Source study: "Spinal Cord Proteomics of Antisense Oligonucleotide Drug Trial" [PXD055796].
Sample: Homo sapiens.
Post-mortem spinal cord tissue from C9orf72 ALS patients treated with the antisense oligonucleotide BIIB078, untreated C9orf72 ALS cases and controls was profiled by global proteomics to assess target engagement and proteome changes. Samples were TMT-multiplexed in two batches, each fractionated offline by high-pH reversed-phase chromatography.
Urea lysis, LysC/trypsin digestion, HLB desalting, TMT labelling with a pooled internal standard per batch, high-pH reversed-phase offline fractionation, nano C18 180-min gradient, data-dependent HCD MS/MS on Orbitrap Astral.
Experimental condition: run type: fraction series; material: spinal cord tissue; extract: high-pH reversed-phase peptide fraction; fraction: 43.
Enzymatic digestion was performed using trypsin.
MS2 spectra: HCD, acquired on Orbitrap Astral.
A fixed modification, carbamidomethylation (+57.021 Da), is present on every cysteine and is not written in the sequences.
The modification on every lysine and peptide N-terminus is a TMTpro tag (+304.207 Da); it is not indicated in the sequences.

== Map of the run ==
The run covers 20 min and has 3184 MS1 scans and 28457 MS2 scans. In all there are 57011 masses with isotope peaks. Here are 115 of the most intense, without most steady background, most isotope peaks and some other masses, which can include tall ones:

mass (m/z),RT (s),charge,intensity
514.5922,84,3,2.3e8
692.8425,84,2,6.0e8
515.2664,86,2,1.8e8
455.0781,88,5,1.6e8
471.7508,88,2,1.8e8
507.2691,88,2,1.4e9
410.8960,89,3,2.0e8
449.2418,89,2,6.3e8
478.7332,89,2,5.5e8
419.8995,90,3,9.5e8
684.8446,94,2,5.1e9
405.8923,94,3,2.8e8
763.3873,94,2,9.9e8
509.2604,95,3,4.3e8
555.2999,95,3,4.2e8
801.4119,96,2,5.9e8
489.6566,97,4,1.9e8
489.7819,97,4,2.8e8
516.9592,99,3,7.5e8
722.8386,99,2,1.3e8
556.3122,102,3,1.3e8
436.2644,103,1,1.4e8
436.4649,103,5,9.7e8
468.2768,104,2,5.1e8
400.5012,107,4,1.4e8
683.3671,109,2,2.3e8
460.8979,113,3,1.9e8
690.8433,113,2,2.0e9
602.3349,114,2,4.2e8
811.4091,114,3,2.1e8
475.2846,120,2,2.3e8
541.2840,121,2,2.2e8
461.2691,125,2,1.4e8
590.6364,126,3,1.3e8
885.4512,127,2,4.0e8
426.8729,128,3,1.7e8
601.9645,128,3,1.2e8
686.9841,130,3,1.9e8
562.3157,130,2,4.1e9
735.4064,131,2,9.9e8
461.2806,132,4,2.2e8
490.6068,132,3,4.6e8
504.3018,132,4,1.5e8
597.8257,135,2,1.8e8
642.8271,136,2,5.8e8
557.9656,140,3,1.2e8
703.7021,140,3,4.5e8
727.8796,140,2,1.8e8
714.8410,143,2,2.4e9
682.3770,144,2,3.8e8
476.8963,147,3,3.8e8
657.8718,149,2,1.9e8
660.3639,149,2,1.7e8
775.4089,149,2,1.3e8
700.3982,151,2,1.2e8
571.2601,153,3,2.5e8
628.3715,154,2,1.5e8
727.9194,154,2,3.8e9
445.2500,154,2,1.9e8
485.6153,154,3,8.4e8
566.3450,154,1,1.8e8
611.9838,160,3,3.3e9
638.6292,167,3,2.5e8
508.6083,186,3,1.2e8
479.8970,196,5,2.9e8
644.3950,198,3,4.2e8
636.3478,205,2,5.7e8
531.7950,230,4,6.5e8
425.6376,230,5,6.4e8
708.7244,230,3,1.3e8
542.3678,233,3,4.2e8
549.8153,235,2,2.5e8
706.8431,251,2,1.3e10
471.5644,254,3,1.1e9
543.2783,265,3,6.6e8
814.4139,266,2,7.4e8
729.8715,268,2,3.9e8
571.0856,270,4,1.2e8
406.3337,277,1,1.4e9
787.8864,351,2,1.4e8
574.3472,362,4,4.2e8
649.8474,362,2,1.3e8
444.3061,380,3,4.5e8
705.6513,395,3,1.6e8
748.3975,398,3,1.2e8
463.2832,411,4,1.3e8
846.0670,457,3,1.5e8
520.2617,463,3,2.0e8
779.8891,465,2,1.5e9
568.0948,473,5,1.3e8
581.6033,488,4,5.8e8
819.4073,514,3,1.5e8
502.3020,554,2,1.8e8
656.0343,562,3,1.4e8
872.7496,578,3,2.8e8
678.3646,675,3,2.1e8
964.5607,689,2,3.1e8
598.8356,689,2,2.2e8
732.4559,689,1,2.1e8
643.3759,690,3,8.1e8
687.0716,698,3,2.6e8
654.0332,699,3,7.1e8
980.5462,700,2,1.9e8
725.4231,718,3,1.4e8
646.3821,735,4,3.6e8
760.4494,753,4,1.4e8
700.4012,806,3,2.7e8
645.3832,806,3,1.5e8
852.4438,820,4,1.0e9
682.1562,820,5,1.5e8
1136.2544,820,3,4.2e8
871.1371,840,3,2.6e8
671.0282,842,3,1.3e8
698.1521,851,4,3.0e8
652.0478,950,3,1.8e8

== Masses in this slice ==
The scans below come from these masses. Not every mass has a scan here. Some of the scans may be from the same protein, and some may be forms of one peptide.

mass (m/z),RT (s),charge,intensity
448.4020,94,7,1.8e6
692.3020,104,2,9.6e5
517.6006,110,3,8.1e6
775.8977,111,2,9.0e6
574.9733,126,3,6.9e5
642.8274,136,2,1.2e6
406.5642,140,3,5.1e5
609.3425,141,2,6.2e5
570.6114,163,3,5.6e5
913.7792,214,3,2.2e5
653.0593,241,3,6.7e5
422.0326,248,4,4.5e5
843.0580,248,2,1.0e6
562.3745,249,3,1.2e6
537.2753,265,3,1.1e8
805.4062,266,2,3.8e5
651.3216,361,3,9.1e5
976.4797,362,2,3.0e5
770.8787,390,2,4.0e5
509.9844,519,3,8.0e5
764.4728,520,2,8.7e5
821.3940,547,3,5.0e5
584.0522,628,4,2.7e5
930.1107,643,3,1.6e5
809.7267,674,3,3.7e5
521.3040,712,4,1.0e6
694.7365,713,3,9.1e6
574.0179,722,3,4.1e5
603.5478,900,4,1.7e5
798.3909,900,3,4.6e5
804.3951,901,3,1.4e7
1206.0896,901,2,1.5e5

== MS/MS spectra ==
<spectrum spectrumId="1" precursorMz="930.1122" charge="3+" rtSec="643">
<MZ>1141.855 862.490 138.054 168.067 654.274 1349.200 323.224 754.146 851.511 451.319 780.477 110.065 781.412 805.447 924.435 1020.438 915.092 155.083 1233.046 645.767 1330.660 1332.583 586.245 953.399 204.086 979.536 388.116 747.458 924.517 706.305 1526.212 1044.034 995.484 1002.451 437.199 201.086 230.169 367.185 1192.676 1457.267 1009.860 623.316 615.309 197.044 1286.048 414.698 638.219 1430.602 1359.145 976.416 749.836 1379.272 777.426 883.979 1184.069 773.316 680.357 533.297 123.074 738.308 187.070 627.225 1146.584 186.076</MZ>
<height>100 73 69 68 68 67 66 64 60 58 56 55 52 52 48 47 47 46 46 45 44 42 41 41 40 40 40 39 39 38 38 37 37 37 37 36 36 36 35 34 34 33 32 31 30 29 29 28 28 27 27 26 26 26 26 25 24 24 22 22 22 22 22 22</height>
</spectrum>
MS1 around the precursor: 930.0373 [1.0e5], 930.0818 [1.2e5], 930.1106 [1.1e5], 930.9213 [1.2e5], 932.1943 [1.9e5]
Leading candidate: YM[Oxidation]EEM[Oxidation]ADTADAIEMATLDK
Conf.: strong
Explained peaks: 851.511 [y5+]; 451.319 [y1+]; 780.477 [y4+]; 924.435 [precursor-NH3+++]; 1020.438 [b5+]; 615.309 [b2+]; 680.357 [b3-CH4SO+]

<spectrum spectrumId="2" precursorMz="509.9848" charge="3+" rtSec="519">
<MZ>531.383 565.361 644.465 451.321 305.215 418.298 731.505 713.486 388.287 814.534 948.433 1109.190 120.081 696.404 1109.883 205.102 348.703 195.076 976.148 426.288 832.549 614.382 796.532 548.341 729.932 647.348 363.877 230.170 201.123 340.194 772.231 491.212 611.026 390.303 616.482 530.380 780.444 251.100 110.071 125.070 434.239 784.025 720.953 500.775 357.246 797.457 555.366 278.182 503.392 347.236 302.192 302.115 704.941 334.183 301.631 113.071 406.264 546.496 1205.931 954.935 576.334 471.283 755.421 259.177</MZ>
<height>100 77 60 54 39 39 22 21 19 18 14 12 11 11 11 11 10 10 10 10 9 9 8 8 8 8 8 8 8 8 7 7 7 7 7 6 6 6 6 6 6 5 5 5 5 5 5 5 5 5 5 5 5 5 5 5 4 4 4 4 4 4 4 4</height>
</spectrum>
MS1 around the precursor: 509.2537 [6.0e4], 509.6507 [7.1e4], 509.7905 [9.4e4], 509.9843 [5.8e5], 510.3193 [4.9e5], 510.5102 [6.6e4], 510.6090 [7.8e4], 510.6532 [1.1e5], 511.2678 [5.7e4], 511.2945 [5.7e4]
Leading candidate: ILISTMNK
Conf.: very strong
Explained peaks: 531.383 [b2+]; 565.361 [y2+]; 644.465 [b3+]; 451.321 [y1+]; 305.215 [whole tag]; 418.298 [b1+]; 731.505 [b4+]; 713.486 [b4-H2O+]; 814.534 [b5-H2O+]; 696.404 [y3+]; 348.703 [y3++]; 832.549 [b5+]; 548.341 [y2-NH3+]; 201.123 [internal IS]; 340.194 [y3-NH3++]; 390.303 [a1+]; 616.482 [a3+]; 434.239 [y5-NH3++]; 797.457 [y4+]; 503.392 [a2+]

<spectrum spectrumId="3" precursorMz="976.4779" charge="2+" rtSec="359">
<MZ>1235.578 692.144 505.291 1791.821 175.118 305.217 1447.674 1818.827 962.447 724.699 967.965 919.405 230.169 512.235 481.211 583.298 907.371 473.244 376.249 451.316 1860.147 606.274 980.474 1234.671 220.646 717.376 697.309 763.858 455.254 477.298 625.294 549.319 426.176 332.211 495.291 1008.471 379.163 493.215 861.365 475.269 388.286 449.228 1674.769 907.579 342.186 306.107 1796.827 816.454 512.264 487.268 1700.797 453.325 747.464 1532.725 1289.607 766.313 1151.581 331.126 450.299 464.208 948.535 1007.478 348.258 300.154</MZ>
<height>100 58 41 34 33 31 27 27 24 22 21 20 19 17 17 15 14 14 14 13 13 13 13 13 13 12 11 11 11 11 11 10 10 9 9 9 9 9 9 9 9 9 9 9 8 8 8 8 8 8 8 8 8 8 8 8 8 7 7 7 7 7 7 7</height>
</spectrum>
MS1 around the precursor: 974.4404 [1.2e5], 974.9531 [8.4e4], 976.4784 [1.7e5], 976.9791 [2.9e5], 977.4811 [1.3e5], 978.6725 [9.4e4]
Leading candidate: AEPDVEACIAVCSAR
Conf.: very strong
Explained peaks: 1235.578 [y11+]; 505.291 [b2+]; 175.118 [y1+]; 1447.674 [y13+]; 967.965 [precursor-NH3++]; 919.405 [y8-NH3+]; 512.235 [internal PDVEA]; 376.249 [b1+]; 717.376 [b4+]; 477.298 [a2+]; 493.215 [y4+]; 816.454 [b5+]; 1289.607 [b9+]; 1007.478 [y9+]; 348.258 [a1+]; 300.154 [internal VEA]

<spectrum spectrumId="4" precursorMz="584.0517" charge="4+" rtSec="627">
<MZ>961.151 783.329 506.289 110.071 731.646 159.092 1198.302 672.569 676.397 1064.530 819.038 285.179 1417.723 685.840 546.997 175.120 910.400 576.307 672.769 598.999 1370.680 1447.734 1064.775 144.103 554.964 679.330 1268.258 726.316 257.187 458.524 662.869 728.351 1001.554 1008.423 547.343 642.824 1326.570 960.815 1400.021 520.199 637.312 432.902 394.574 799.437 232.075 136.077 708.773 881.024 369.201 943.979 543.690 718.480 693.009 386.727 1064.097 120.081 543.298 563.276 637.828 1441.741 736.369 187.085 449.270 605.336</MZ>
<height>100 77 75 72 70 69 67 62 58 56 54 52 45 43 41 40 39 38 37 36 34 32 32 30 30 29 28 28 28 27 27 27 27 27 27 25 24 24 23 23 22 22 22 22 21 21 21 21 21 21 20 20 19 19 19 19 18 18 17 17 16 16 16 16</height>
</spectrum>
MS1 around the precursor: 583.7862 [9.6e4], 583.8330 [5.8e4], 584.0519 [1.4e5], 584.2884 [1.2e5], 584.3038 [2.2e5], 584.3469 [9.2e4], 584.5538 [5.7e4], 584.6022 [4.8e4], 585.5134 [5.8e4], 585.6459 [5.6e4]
Leading candidate: SNLGWTPLHLACYFGHR
Conf.: very strong
Explained peaks: 506.289 [b2+]; 110.071 [imm. H]; 159.092 [imm. W]; 676.397 [b4+]; 685.840 [y11++]; 175.120 [y1+]; 910.400 [y7+]; 1370.680 [y11+]; 679.330 [y5+]; 637.312 [y10++]; 136.077 [imm. Y]; 369.201 [y3+]; 120.081 [imm. F]; 736.369 [y12++]

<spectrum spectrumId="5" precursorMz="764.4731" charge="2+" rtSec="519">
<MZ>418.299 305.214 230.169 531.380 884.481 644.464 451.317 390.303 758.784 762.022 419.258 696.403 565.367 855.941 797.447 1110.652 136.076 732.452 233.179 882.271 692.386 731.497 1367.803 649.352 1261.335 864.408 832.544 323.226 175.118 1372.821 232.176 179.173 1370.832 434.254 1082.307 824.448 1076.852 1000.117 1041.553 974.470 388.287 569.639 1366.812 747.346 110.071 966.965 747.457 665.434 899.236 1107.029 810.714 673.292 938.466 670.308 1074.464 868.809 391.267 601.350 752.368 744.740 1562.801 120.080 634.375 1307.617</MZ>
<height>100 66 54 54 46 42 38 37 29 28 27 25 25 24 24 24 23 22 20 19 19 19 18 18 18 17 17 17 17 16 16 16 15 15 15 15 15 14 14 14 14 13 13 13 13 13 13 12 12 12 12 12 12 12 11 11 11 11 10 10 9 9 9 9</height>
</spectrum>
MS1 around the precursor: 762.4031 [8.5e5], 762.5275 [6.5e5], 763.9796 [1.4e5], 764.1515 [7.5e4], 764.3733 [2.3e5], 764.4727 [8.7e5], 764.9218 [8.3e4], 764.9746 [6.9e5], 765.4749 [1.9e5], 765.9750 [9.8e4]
The same neutral mass as scan 2, at another charge and at about the same time. The peaks in common include scan 2's b2+, b3+, b4+, b5+, y1+, y2+, y3+ and y4+.
Leading candidate: ILISTMNK
Conf.: very strong
Explained peaks: 418.299 [b1+]; 305.214 [whole tag]; 531.380 [b2+]; 884.481 [y5+]; 644.464 [b3+]; 451.317 [y1+]; 390.303 [a1+]; 696.403 [y3+]; 565.367 [y2+]; 797.447 [y4+]; 1110.652 [y7+]; 731.497 [b4+]; 832.544 [b5+]

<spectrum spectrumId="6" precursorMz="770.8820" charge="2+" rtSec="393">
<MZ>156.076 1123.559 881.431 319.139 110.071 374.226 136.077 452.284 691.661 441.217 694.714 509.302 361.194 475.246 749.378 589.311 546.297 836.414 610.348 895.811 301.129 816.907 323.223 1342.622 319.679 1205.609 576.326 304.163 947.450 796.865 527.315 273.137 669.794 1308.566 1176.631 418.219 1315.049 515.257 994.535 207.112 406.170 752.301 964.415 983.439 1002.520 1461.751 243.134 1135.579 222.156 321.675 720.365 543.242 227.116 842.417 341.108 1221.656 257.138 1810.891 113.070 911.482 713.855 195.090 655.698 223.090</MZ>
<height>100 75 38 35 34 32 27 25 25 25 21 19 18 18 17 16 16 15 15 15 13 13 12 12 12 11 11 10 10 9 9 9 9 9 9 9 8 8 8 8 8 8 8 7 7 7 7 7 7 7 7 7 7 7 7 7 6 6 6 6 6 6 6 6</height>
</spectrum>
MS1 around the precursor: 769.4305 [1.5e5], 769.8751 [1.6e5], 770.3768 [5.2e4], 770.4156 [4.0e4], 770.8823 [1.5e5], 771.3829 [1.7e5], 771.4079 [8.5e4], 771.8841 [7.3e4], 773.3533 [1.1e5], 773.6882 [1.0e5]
Leading candidate: FGEENIEVYH
Conf.: very strong
Explained peaks: 156.076 [y1+]; 1123.559 [b7+]; 881.431 [b5+]; 319.139 [y2+]; 110.071 [imm. H]; 136.077 [imm. Y]; 452.284 [b1+]; 509.302 [b2+]; 749.378 [b4-H2O+]; 610.348 [a3+]; 301.129 [y2-H2O+]; 1205.609 [b8-NH3+]; 243.134 [internal IE]

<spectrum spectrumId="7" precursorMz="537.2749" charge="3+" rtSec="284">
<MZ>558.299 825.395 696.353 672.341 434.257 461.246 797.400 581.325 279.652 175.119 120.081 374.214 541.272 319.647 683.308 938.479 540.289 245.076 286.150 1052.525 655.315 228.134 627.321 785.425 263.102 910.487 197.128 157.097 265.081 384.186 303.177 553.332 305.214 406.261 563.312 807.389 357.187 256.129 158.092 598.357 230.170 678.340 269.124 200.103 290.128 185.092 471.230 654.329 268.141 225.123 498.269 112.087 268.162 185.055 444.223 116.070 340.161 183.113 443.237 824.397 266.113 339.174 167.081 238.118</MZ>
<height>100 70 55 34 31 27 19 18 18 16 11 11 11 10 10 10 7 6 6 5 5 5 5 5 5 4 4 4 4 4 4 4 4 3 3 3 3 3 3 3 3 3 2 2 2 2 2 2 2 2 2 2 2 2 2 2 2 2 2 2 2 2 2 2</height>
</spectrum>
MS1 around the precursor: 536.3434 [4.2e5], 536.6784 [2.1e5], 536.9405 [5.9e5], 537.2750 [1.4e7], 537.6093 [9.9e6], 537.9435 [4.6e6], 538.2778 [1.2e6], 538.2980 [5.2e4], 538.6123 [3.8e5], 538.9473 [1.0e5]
Leading candidate: EFDELNPSAQR
Conf.: very strong
Explained peaks: 558.299 [y5+]; 825.395 [b4+]; 696.353 [b3+]; 672.341 [y6+]; 434.257 [b1+]; 461.246 [y4+]; 797.400 [a4+]; 581.325 [b2+]; 279.652 [y5++]; 175.119 [y1+]; 120.081 [imm. F]; 374.214 [y3+]; 541.272 [y5-NH3+]; 938.479 [b5+]; 540.289 [y5-H2O+]; 245.076 [internal DE]; 286.150 [y2-NH3+]; 1052.525 [b6+]; 655.315 [y6-NH3+]; 228.134 [internal LN]; 785.425 [y7+]; 263.102 [internal FD]; 910.487 [a5+]; 157.097 [internal PS-CO]; 384.186 [internal PSAQ]; 303.177 [y2+]; 553.332 [a2+]; 305.214 [whole tag]; 406.261 [a1+]; 563.312 [b2-H2O+]; 807.389 [b4-H2O+]; 357.187 [y3-NH3+]; 256.129 [internal PSA]; 158.092 [y1-NH3+]; 678.340 [b3-H2O+]; 200.103 [internal AQ]; 185.092 [internal PS]; 654.329 [y6-H2O+]; 112.087 [imm. R-NH3]; 444.223 [y4-NH3+]; 443.237 [y4-H2O+]; 167.081 [internal PS-H2O]; 238.118 [internal PSA-H2O]

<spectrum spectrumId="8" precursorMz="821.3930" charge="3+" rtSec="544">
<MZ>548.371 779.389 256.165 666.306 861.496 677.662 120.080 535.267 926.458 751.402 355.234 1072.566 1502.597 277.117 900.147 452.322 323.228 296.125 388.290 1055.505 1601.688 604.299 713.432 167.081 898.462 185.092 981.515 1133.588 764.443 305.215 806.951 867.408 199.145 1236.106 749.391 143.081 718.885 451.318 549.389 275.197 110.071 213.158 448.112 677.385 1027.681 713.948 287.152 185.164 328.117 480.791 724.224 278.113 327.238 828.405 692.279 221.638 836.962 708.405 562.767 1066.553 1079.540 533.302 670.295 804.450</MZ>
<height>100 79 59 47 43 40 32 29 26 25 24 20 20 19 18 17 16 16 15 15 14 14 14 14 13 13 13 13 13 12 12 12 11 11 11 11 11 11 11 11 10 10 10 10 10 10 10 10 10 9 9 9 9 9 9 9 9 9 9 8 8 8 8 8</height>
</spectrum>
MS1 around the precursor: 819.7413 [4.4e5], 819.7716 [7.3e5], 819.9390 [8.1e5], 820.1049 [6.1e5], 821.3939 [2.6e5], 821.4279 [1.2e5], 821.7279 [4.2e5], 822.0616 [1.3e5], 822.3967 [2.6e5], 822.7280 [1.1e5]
Leading candidate: DDMIFEDCGDVPSEPK
Conf.: very strong
Explained peaks: 548.371 [y2+]; 779.389 [b4+]; 666.306 [b3+]; 861.496 [y5+]; 120.080 [imm. F]; 535.267 [b2+]; 926.458 [b5+]; 1502.597 [b10+]; 1055.505 [b6+]; 898.462 [a5+]; 764.443 [y4+]; 305.215 [whole tag]; 451.318 [y1+]; 448.112 [internal DCGD]; 480.791 [y6++]

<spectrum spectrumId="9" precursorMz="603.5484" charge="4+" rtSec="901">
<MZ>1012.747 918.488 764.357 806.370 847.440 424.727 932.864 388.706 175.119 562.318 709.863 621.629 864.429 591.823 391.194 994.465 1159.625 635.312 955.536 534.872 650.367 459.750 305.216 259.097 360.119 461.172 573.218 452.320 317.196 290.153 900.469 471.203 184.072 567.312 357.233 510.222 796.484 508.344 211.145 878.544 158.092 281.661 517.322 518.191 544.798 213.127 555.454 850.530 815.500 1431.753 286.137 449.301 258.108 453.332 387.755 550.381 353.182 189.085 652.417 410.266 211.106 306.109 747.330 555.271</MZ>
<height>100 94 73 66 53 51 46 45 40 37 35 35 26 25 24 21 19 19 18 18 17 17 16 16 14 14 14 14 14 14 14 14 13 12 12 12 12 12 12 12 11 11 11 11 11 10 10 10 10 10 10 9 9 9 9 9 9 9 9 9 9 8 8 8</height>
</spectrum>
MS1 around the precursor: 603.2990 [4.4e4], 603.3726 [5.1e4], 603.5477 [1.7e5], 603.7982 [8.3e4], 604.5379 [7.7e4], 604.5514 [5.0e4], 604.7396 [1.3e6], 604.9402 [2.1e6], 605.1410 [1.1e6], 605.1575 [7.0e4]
Leading candidate: EQVDAALGAEEMVEMLTDR
Conf.: very strong
Explained peaks: 918.488 [b6+]; 764.357 [y6+]; 847.440 [b5+]; 175.119 [y1+]; 562.318 [b2+]; 391.194 [y3+]; 994.465 [y8+]; 1159.625 [b9+]; 635.312 [y5+]; 305.216 [whole tag]; 461.172 [internal AEEM]; 900.469 [b6-H2O+]; 158.092 [y1-NH3+]; 286.137 [internal VDA]; 258.108 [internal DAA]; 747.330 [y6-NH3+]

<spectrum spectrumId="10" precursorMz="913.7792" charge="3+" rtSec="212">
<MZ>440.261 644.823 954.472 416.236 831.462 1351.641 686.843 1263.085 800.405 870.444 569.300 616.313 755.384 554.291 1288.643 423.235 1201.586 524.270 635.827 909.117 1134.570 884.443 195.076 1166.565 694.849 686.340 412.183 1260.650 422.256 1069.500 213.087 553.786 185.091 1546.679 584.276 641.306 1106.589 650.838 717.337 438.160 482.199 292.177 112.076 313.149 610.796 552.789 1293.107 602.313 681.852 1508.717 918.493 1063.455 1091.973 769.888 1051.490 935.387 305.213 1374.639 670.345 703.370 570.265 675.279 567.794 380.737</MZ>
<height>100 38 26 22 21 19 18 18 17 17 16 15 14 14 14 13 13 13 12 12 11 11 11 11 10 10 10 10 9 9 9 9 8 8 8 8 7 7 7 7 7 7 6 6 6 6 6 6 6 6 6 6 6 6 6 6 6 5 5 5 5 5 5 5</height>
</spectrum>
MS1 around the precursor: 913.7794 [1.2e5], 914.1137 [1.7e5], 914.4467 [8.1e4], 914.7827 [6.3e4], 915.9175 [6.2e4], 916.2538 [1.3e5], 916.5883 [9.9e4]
Leading candidate: RPSADSESPGTPSPDGAAWEPPAR
Conf.: very strong
Explained peaks: 440.261 [y4+]; 644.823 [b10++]; 954.472 [y9+]; 416.236 [b5++]; 831.462 [b5+]; 686.843 [b11-NH3++]; 569.300 [y5+]; 616.313 [b9++]; 755.384 [y6+]; 1288.643 [b10+]; 423.235 [y4-NH3+]; 524.270 [b7++]; 635.827 [b10-H2O++]; 1134.570 [b8+]; 1166.565 [y11+]; 686.340 [b11-H2O++]; 412.183 [internal PDGAA]; 1260.650 [a10+]; 1069.500 [y10+]; 213.087 [internal PD]; 185.091 [internal PS]; 717.337 [y14-H2O++]; 1508.717 [y15+]; 918.493 [b6+]; 1051.490 [y10-H2O+]; 305.213 [whole tag]; 567.794 [b8++]

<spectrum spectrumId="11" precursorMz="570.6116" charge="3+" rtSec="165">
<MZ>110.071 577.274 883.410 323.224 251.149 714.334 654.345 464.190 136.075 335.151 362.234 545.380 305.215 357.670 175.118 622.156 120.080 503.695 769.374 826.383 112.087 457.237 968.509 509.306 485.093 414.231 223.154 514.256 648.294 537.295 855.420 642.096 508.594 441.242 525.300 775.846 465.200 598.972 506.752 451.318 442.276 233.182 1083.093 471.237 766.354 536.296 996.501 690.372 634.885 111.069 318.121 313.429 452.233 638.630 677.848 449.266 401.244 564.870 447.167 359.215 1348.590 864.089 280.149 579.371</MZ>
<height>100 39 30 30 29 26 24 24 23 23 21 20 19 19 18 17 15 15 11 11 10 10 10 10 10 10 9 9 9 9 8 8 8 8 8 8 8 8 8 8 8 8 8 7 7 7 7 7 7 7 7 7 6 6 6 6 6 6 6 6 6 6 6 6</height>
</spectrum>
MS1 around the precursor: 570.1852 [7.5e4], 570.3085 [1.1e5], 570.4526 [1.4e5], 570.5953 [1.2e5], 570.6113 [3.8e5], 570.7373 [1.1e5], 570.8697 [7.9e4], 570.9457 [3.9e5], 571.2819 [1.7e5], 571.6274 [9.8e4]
Leading candidate: GYEDGGIHLECR
Conf.: very strong
Explained peaks: 110.071 [imm. H]; 577.274 [y4+]; 883.410 [b6+]; 251.149 [internal IH]; 714.334 [y5+]; 654.345 [b3+]; 464.190 [y3+]; 136.075 [imm. Y]; 335.151 [y2+]; 362.234 [b1+]; 305.215 [whole tag]; 357.670 [y5++]; 175.118 [y1+]; 769.374 [b4+]; 826.383 [b5+]; 112.087 [imm. R-NH3]; 223.154 [internal IH-CO]; 855.420 [a6+]; 525.300 [b2+]; 471.237 [y8++]; 996.501 [b7+]; 318.121 [y2-NH3+]; 447.167 [y3-NH3+]; 1348.590 [y11+]

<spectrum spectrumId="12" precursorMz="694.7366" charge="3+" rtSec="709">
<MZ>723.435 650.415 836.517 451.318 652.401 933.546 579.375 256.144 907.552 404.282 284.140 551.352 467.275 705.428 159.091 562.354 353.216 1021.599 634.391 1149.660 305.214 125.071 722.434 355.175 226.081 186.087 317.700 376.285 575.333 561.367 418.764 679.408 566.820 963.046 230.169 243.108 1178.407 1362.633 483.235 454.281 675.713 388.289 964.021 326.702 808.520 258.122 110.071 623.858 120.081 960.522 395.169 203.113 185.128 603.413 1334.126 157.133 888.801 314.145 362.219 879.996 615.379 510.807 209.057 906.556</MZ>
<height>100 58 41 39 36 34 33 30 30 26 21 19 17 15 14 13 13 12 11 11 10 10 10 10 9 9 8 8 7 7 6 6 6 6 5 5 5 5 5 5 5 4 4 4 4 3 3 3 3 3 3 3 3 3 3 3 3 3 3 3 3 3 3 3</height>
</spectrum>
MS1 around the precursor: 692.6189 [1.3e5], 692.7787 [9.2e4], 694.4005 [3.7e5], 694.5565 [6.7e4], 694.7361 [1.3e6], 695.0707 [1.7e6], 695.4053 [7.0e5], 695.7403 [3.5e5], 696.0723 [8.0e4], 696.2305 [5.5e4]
Leading candidate: VFTAIANQPWAQK
Conf.: very strong
Explained peaks: 723.435 [b4+]; 650.415 [y3+]; 836.517 [b5+]; 451.318 [y1+]; 652.401 [b3+]; 933.546 [y5+]; 579.375 [y2+]; 256.144 [internal PW-CO]; 907.552 [b6+]; 404.282 [b1+]; 284.140 [internal PW]; 551.352 [b2+]; 467.275 [y5++]; 705.428 [b4-H2O+]; 159.091 [imm. W]; 562.354 [y2-NH3+]; 1021.599 [b7+]; 634.391 [b3-H2O+]; 1149.660 [b8+]; 305.214 [whole tag]; 355.175 [internal PWA]; 186.087 [internal AN]; 376.285 [a1+]; 561.367 [y2-H2O+]; 243.108 [internal NQ]; 483.235 [internal QPWA]; 808.520 [a5+]; 258.122 [internal WA]; 120.081 [imm. F]; 185.128 [internal AI]; 157.133 [internal AI-CO]; 314.145 [internal ANQ]

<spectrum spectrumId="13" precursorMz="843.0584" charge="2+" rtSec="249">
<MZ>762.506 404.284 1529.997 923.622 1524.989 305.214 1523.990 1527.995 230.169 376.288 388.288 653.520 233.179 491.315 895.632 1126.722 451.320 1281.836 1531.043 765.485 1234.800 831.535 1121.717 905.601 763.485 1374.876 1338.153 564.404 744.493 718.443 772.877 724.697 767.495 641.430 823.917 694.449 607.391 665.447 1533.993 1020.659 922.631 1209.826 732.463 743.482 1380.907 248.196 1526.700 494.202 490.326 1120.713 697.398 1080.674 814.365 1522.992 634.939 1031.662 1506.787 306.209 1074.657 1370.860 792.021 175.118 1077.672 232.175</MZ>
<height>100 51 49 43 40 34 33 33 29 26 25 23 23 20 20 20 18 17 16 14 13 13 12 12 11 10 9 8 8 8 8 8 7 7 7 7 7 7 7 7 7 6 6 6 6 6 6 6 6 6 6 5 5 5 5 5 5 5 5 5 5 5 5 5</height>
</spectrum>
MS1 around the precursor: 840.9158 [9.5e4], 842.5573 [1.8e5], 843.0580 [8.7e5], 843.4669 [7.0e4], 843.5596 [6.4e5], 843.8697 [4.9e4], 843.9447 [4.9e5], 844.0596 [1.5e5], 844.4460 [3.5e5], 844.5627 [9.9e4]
Leading candidate: VSKPTLK
Conf.: very strong
Explained peaks: 762.506 [y4+]; 404.284 [b1+]; 923.622 [b3+]; 305.214 [whole tag]; 376.288 [a1+]; 491.315 [b2+]; 895.632 [a3+]; 451.320 [y1+]; 1281.836 [y6+]; 1234.800 [b6+]; 1121.717 [b5+]; 905.601 [b3-H2O+]; 564.404 [y2+]; 744.493 [y4-H2O+]; 718.443 [internal SKPT]; 641.430 [y6++]; 665.447 [y3+]; 1020.659 [b4+]

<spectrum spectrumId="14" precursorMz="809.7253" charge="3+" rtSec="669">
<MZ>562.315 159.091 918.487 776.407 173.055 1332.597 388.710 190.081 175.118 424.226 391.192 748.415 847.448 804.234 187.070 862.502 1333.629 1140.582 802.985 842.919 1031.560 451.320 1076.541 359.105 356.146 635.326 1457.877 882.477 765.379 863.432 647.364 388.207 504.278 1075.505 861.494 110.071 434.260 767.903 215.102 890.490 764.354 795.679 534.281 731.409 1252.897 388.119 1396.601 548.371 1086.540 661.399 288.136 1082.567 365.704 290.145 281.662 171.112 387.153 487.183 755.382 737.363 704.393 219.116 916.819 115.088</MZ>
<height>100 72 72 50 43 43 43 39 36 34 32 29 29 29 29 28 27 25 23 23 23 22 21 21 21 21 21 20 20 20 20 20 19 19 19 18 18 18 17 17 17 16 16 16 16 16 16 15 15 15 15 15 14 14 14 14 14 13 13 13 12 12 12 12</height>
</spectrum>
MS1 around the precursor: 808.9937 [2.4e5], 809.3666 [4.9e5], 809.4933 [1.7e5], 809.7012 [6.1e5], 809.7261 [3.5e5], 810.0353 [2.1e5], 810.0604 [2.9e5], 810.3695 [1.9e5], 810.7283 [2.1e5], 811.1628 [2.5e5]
Against scan 9, this peptide measures about 15.99 Da heavier. Shared peaks include scan 9's b2+, b5+, b6+, y1+, y3+, y5+ and y6+.
Leading candidate: EQVDAALGAEEM[Oxidation]VEMLTDR
Conf.: very strong
Explained peaks: 562.315 [b2+]; 918.487 [b6+]; 776.407 [b4+]; 175.118 [y1+]; 391.192 [y3+]; 748.415 [a4+]; 847.448 [b5+]; 1031.560 [b7+]; 635.326 [y5+]; 863.432 [y7+]; 504.278 [y4+]; 1075.505 [y9-CH4SO+]; 434.260 [b1+]; 890.490 [a6+]; 764.354 [y6+]; 1396.601 [y12+]; 290.145 [y2+]; 387.153 [internal GAEE]

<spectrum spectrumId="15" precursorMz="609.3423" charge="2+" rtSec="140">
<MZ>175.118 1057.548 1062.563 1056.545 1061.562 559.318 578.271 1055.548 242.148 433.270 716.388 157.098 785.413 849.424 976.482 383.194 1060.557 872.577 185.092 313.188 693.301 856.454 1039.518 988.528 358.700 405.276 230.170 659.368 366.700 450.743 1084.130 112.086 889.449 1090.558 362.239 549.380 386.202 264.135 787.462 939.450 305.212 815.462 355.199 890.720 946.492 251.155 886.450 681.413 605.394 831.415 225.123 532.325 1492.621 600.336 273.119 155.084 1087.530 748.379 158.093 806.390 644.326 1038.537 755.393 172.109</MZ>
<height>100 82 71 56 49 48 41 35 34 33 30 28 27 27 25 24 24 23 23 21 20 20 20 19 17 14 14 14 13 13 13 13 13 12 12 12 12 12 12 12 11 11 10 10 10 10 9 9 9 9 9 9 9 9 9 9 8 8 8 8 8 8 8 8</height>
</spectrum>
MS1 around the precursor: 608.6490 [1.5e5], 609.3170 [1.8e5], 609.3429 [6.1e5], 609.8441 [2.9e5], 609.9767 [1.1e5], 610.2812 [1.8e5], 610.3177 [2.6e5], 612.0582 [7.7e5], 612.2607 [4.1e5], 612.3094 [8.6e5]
Leading candidate: GAPEGVIDR
Conf.: very strong
Explained peaks: 175.118 [y1+]; 559.318 [y5+]; 433.270 [b2+]; 716.388 [b5+]; 785.413 [y7+]; 383.194 [internal PEGV]; 856.454 [y8+]; 405.276 [a2+]; 659.368 [b4+]; 112.086 [imm. R-NH3]; 362.239 [b1+]; 386.202 [y3-NH3+]; 787.462 [a6+]; 305.212 [whole tag]; 815.462 [b6+]; 600.336 [precursor-H2O++]; 273.119 [y2-NH3+]; 158.093 [y1-NH3+]

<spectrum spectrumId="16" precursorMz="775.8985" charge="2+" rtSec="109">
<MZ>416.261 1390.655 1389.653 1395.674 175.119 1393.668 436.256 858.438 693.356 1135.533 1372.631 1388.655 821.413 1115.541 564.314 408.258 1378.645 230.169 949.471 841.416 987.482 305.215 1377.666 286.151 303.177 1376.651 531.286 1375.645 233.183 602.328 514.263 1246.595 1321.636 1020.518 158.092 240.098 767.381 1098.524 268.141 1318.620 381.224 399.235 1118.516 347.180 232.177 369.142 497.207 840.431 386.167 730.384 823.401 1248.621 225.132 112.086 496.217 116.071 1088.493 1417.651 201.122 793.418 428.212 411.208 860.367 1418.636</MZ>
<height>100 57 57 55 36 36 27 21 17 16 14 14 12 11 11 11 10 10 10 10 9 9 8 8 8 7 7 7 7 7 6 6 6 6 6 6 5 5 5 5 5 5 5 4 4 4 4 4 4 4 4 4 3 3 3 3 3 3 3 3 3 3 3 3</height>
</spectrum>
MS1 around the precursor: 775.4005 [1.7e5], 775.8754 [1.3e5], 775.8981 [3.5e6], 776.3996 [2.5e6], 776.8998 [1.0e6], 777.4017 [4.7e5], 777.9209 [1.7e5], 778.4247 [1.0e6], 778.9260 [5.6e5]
Leading candidate: MQEQQADLQR
Conf.: very strong
Explained peaks: 416.261 [y3+]; 175.119 [y1+]; 436.256 [b1+]; 858.438 [y7+]; 693.356 [b3+]; 1135.533 [b7+]; 821.413 [b4+]; 1115.541 [y9+]; 564.314 [b2+]; 408.258 [a1+]; 949.471 [b5+]; 841.416 [y7-NH3+]; 987.482 [y8+]; 305.215 [whole tag]; 286.151 [y2-NH3+]; 303.177 [y2+]; 531.286 [y4+]; 602.328 [y5+]; 514.263 [y4-NH3+]; 1020.518 [b6+]; 158.092 [y1-NH3+]; 767.381 [precursor-NH3++]; 1098.524 [y9-NH3+]; 399.235 [y3-NH3+]; 1118.516 [b7-NH3+]; 840.431 [y7-H2O+]; 386.167 [internal QEQ]; 730.384 [y6+]; 1248.621 [b8+]; 112.086 [imm. R-NH3]; 793.418 [a4+]; 428.212 [internal QADL]

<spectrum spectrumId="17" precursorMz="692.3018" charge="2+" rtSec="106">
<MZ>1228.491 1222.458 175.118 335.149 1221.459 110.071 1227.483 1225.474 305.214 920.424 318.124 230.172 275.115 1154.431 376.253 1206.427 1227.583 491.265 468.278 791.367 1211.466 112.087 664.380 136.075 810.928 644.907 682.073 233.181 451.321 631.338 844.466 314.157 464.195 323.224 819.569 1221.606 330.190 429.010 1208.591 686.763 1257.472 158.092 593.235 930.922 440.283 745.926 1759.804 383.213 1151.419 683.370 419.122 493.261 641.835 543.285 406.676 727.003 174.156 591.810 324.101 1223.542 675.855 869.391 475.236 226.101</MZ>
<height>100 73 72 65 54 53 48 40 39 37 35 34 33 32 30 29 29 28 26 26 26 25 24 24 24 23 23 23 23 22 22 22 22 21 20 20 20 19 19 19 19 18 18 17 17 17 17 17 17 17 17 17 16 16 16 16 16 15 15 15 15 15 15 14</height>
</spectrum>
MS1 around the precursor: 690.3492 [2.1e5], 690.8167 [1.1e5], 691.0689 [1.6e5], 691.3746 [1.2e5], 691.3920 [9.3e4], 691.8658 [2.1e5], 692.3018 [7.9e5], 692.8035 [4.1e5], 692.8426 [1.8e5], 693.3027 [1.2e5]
Leading candidate: YYCEECR
Conf.: very strong
Explained peaks: 175.118 [y1+]; 335.149 [y2+]; 305.214 [whole tag]; 920.424 [b4+]; 318.124 [y2-NH3+]; 468.278 [b1+]; 791.367 [b3+]; 112.087 [imm. R-NH3]; 136.075 [imm. Y]; 631.338 [b2+]; 464.195 [y3+]; 158.092 [y1-NH3+]; 593.235 [y4+]; 440.283 [a1+]; 419.122 [internal CEE]

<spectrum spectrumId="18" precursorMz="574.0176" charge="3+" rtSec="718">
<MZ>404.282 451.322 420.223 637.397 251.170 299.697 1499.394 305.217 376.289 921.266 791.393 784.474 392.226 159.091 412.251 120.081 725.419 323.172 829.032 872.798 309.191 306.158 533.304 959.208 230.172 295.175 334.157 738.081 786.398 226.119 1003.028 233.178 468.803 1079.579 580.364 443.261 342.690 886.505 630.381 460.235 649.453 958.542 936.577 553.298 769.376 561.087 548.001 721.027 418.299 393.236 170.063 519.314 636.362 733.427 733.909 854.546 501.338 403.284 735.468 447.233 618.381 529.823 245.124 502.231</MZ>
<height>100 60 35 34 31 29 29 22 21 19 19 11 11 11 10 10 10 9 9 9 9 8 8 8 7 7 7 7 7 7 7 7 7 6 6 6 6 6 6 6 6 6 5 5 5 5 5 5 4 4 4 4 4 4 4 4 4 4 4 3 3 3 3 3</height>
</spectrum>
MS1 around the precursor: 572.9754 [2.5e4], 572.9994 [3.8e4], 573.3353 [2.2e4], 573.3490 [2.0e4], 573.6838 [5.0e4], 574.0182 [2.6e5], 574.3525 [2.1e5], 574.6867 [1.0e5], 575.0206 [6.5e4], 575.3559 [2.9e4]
Leading candidate: VPPPQIFWK
Conf.: very strong
Explained peaks: 404.282 [b1+]; 451.322 [y1+]; 420.223 [internal PPPQ]; 637.397 [y2+]; 305.217 [whole tag]; 376.289 [a1+]; 784.474 [y3+]; 159.091 [imm. W]; 120.081 [imm. F]; 323.172 [internal PPQ]; 936.577 [b6+]; 501.338 [b2+]

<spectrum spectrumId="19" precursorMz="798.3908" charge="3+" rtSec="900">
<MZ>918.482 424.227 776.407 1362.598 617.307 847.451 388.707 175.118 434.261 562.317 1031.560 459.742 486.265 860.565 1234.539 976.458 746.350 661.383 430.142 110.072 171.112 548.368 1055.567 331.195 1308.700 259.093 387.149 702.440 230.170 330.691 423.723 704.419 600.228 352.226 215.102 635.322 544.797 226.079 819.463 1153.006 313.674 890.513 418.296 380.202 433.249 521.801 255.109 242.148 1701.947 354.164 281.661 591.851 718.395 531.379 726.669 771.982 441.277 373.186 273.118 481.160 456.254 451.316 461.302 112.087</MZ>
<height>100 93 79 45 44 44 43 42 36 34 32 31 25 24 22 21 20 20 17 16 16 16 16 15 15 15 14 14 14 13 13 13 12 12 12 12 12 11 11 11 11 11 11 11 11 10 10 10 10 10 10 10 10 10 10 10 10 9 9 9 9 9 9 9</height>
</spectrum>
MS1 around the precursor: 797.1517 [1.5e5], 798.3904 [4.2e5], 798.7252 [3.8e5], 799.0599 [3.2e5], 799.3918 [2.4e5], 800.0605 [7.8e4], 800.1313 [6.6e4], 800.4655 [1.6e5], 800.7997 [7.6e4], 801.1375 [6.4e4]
Compared with scan 9, the neutral mass is about 18.01 Da lighter. Recurring here: that scan's b2+, b5+, b6+ and y1+. Moved by the same mass: that scan's y3+ to 373.186, y5+ to 617.307, y6+ to 746.350, y8+ to 976.458.
Leading candidate: EQVDAALGAEEMVEMLT[Dehydrated]DR
Conf.: weak
Other contenders: EQVDAALGAEEMVEMLTD[Dehydrated]R, very weak
Positional isomers that this scan does not fully resolve.
Explained peaks under the best match: 918.482 [b6+]; 776.407 [b4+]; 1362.598 [y12+]; 617.307 [y5+]; 847.451 [b5+]; 175.118 [y1+]; 434.261 [b1+]; 562.317 [b2+]; 1031.560 [b7+]; 486.265 [y4+]; 1234.539 [y10+]; 976.458 [y8+]; 746.350 [y6+]; 661.383 [b3+]; 171.112 [internal LG]; 259.093 [internal EE]; 387.149 [internal GAEE]; 215.102 [internal VD]; 242.148 [internal ALG]; 373.186 [y3+]; 273.118 [y2-NH3+]; 112.087 [imm. R-NH3]

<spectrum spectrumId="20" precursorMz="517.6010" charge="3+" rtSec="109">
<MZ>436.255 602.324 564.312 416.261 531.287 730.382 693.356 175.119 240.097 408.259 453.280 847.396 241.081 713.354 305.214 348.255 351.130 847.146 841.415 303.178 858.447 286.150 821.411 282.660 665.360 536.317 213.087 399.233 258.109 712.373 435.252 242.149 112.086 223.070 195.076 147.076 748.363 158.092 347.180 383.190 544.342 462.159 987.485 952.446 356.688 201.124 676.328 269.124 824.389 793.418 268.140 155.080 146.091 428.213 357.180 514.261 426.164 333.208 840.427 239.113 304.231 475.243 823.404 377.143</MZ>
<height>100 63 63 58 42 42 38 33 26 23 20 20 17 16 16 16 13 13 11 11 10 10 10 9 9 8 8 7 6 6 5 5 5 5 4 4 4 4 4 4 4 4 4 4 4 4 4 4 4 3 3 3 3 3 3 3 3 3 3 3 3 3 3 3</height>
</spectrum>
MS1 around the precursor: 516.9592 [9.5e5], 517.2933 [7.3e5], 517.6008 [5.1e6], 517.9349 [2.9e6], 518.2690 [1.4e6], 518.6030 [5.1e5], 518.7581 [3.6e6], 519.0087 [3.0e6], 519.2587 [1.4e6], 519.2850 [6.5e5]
The same neutral mass as scan 16, in a different charge state and at about the same time. Recurring here: scan 16's y1+, y2+, y3+, y4+, y5+, y6+, y7+ and y8+.
Leading candidate: MQEQQADLQR
Conf.: very strong
Explained peaks: 436.255 [b1+]; 602.324 [y5+]; 564.312 [b2+]; 416.261 [y3+]; 531.287 [y4+]; 730.382 [y6+]; 693.356 [b3+]; 175.119 [y1+]; 240.097 [internal QE-H2O]; 408.259 [a1+]; 713.354 [y6-NH3+]; 305.214 [whole tag]; 841.415 [y7-NH3+]; 303.178 [y2+]; 858.447 [y7+]; 286.150 [y2-NH3+]; 821.411 [b4+]; 665.360 [a3+]; 536.317 [a2+]; 399.233 [y3-NH3+]; 258.109 [internal QE]; 712.373 [y6-H2O+]; 242.149 [internal LQ]; 112.086 [imm. R-NH3]; 158.092 [y1-NH3+]; 987.485 [y8+]; 356.688 [y6-H2O++]; 676.328 [b3-NH3+]; 793.418 [a4+]; 428.213 [internal QADL]; 357.180 [y6-NH3++]; 514.261 [y4-NH3+]; 840.427 [y7-H2O+]

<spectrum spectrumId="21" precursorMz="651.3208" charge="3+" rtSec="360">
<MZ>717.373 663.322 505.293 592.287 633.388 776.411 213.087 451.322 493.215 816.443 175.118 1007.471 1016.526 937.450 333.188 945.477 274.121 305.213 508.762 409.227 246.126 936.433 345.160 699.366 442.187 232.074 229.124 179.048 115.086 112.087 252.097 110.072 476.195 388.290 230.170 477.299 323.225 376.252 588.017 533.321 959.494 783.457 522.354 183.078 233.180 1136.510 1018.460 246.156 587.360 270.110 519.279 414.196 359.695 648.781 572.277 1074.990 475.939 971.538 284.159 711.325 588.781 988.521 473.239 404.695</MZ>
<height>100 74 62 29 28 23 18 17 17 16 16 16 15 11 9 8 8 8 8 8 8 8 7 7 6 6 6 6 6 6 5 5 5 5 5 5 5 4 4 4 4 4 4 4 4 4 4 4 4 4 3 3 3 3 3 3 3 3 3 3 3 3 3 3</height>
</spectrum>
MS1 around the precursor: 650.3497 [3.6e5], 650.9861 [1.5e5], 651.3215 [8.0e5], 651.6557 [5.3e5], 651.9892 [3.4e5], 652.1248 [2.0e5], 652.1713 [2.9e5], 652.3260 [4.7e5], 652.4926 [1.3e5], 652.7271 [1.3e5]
The same neutral mass as scan 3, in a different charge state and at about the same time. Shared peaks include that scan's b1+, b2+, b4+, b5+, y1+, y4+ and y9+.
Leading candidate: AEPDVEACIAVCSAR
Conf.: very strong
Explained peaks: 717.373 [b4+]; 663.322 [y6+]; 505.293 [b2+]; 592.287 [y5+]; 776.411 [y7+]; 213.087 [internal PD]; 493.215 [y4+]; 816.443 [b5+]; 175.118 [y1+]; 1007.471 [y9+]; 1016.526 [b7+]; 333.188 [y3+]; 945.477 [b6+]; 274.121 [internal CI]; 305.213 [whole tag]; 246.126 [internal CI-CO]; 936.433 [y8+]; 345.160 [internal ACI]; 699.366 [b4-H2O+]; 232.074 [internal AC]; 112.087 [imm. R-NH3]; 476.195 [y4-NH3+]; 477.299 [a2+]; 376.252 [b1+]; 1136.510 [y10+]; 246.156 [y2+]; 988.521 [a7+]

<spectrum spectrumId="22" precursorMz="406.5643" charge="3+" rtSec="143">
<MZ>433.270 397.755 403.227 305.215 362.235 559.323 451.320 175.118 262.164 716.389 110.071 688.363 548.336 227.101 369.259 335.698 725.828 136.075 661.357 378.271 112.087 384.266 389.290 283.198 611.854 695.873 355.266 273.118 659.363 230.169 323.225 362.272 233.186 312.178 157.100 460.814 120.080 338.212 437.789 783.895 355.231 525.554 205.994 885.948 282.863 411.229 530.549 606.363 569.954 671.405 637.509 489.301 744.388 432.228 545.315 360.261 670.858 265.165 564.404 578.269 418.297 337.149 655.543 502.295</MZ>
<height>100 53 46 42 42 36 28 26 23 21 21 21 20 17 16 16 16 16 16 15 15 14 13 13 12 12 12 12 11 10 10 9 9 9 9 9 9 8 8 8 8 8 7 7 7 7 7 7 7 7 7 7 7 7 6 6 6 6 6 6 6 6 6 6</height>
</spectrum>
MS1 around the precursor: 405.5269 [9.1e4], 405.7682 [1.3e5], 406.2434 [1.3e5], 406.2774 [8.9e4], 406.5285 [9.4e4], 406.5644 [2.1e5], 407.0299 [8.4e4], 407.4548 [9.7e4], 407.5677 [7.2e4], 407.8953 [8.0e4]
The same neutral mass as scan 15, in a different charge state and at about the same time. The peaks in common include scan 15's b1+, b2+, b4+, b5+, y1+ and y5+.
Leading candidate: GAPEGVIDR
Conf.: very strong
Explained peaks: 433.270 [b2+]; 403.227 [y3+]; 305.215 [whole tag]; 362.235 [b1+]; 559.323 [y5+]; 175.118 [y1+]; 716.389 [b5+]; 688.363 [y6+]; 112.087 [imm. R-NH3]; 273.118 [y2-NH3+]; 659.363 [b4+]; 502.295 [y4+]

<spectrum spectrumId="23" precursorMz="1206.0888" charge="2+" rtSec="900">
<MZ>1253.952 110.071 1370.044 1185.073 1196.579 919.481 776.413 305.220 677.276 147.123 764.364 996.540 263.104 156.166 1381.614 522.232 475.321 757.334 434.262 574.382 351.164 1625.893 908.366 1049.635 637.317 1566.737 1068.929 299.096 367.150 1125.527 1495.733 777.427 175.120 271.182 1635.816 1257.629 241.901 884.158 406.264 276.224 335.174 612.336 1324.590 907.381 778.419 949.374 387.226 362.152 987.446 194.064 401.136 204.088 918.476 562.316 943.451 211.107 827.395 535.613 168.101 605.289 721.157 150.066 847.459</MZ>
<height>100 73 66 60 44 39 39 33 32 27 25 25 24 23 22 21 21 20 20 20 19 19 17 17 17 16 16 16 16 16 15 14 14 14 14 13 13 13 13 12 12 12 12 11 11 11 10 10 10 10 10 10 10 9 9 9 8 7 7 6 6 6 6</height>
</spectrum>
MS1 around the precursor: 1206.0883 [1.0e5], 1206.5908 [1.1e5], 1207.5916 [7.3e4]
Same neutral mass as scan 9, in a different charge state and at about the same time. Recurring here: that scan's b2+, b5+, b6+, y1+ and y6+.
Leading candidate: EQVDAALGAEEMVEMLTDR
Conf.: strong
Explained peaks: 776.413 [b4+]; 764.364 [y6+]; 434.262 [b1+]; 175.120 [y1+]; 406.264 [a1+]; 918.476 [b6+]; 562.316 [b2+]; 847.459 [b5+]

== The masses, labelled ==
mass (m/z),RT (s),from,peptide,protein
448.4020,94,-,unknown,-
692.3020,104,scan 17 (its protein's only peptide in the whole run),YYCEECR,USP12 (rests on one peptide)
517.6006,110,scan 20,MQEQQADLQR,DCTN1
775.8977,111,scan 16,MQEQQADLQR,DCTN1
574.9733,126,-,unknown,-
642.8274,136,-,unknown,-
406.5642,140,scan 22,GAPEGVIDR,ATP2A2 (or a close relative)
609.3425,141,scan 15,GAPEGVIDR,ATP2A2 (or a close relative)
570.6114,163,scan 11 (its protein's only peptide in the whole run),GYEDGGIHLECR,BTN3A3 (or a close relative) (rests on one peptide)
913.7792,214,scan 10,RPSADSESPGTPSPDGAAWEPPAR,ARHGEF17
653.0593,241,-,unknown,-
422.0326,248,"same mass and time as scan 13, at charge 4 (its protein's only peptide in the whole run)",VSKPTLK,ACAT1 (rests on one peptide)
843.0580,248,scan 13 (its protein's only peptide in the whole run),VSKPTLK,ACAT1 (rests on one peptide)
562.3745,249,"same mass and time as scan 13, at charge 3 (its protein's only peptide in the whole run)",VSKPTLK,ACAT1 (rests on one peptide)
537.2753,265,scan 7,EFDELNPSAQR,ATP2A2
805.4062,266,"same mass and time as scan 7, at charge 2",EFDELNPSAQR,ATP2A2
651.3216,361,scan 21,AEPDVEACIAVCSAR,ARHGEF17
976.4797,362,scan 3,AEPDVEACIAVCSAR,ARHGEF17
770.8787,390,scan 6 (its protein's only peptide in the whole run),FGEENIEVYH,TXNRD1 (rests on one peptide)
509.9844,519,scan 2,ILISTMNK,DCTN1
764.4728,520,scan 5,ILISTMNK,DCTN1
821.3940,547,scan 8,DDMIFEDCGDVPSEPK,ATP1B1
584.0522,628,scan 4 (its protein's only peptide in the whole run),SNLGWTPLHLACYFGHR,OSBPL1A (rests on one peptide)
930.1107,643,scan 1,YM[Oxidation]EEM[Oxidation]ADTADAIEMATLDK,DCTN1
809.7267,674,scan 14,EQVDAALGAEEM[Oxidation]VEMLTDR,DCTN1
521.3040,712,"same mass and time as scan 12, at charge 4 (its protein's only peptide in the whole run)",VFTAIANQPWAQK,PSMD5 (rests on one peptide)
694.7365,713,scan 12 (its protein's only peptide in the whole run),VFTAIANQPWAQK,PSMD5 (rests on one peptide)
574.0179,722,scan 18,VPPPQIFWK,PALLD
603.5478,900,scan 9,EQVDAALGAEEMVEMLTDR,DCTN1
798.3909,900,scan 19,EQVDAALGAEEMVEMLT[Dehydrated]DR (site uncertain),DCTN1
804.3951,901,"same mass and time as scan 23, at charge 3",EQVDAALGAEEMVEMLTDR,DCTN1
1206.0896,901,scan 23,EQVDAALGAEEMVEMLTDR,DCTN1

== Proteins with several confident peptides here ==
- Scans 1, 2, 5, 9, 14, 16, 19, 20 and 23: 4 peptides of Dynactin subunit 1 (DCTN1, Q14203). These scans cover residues 265-274, 293-311, 428-446 and 895-902 of its 1278 residues.
- Scans 3, 10 and 21: 2 peptides of Rho guanine nucleotide exchange factor 17 (ARHGEF17, Q96PE2). These scans cover residues 140-163 and 1535-1549 of its 2063 residues.
- Scans 7, 15 and 22: 2 peptides of Sarcoplasmic/endoplasmic reticulum calcium ATPase 2 (ATP2A2, P16615). These scans cover residues 515-523 and 656-666 of its 1042 residues. 1 of the peptides could also come from a close relative.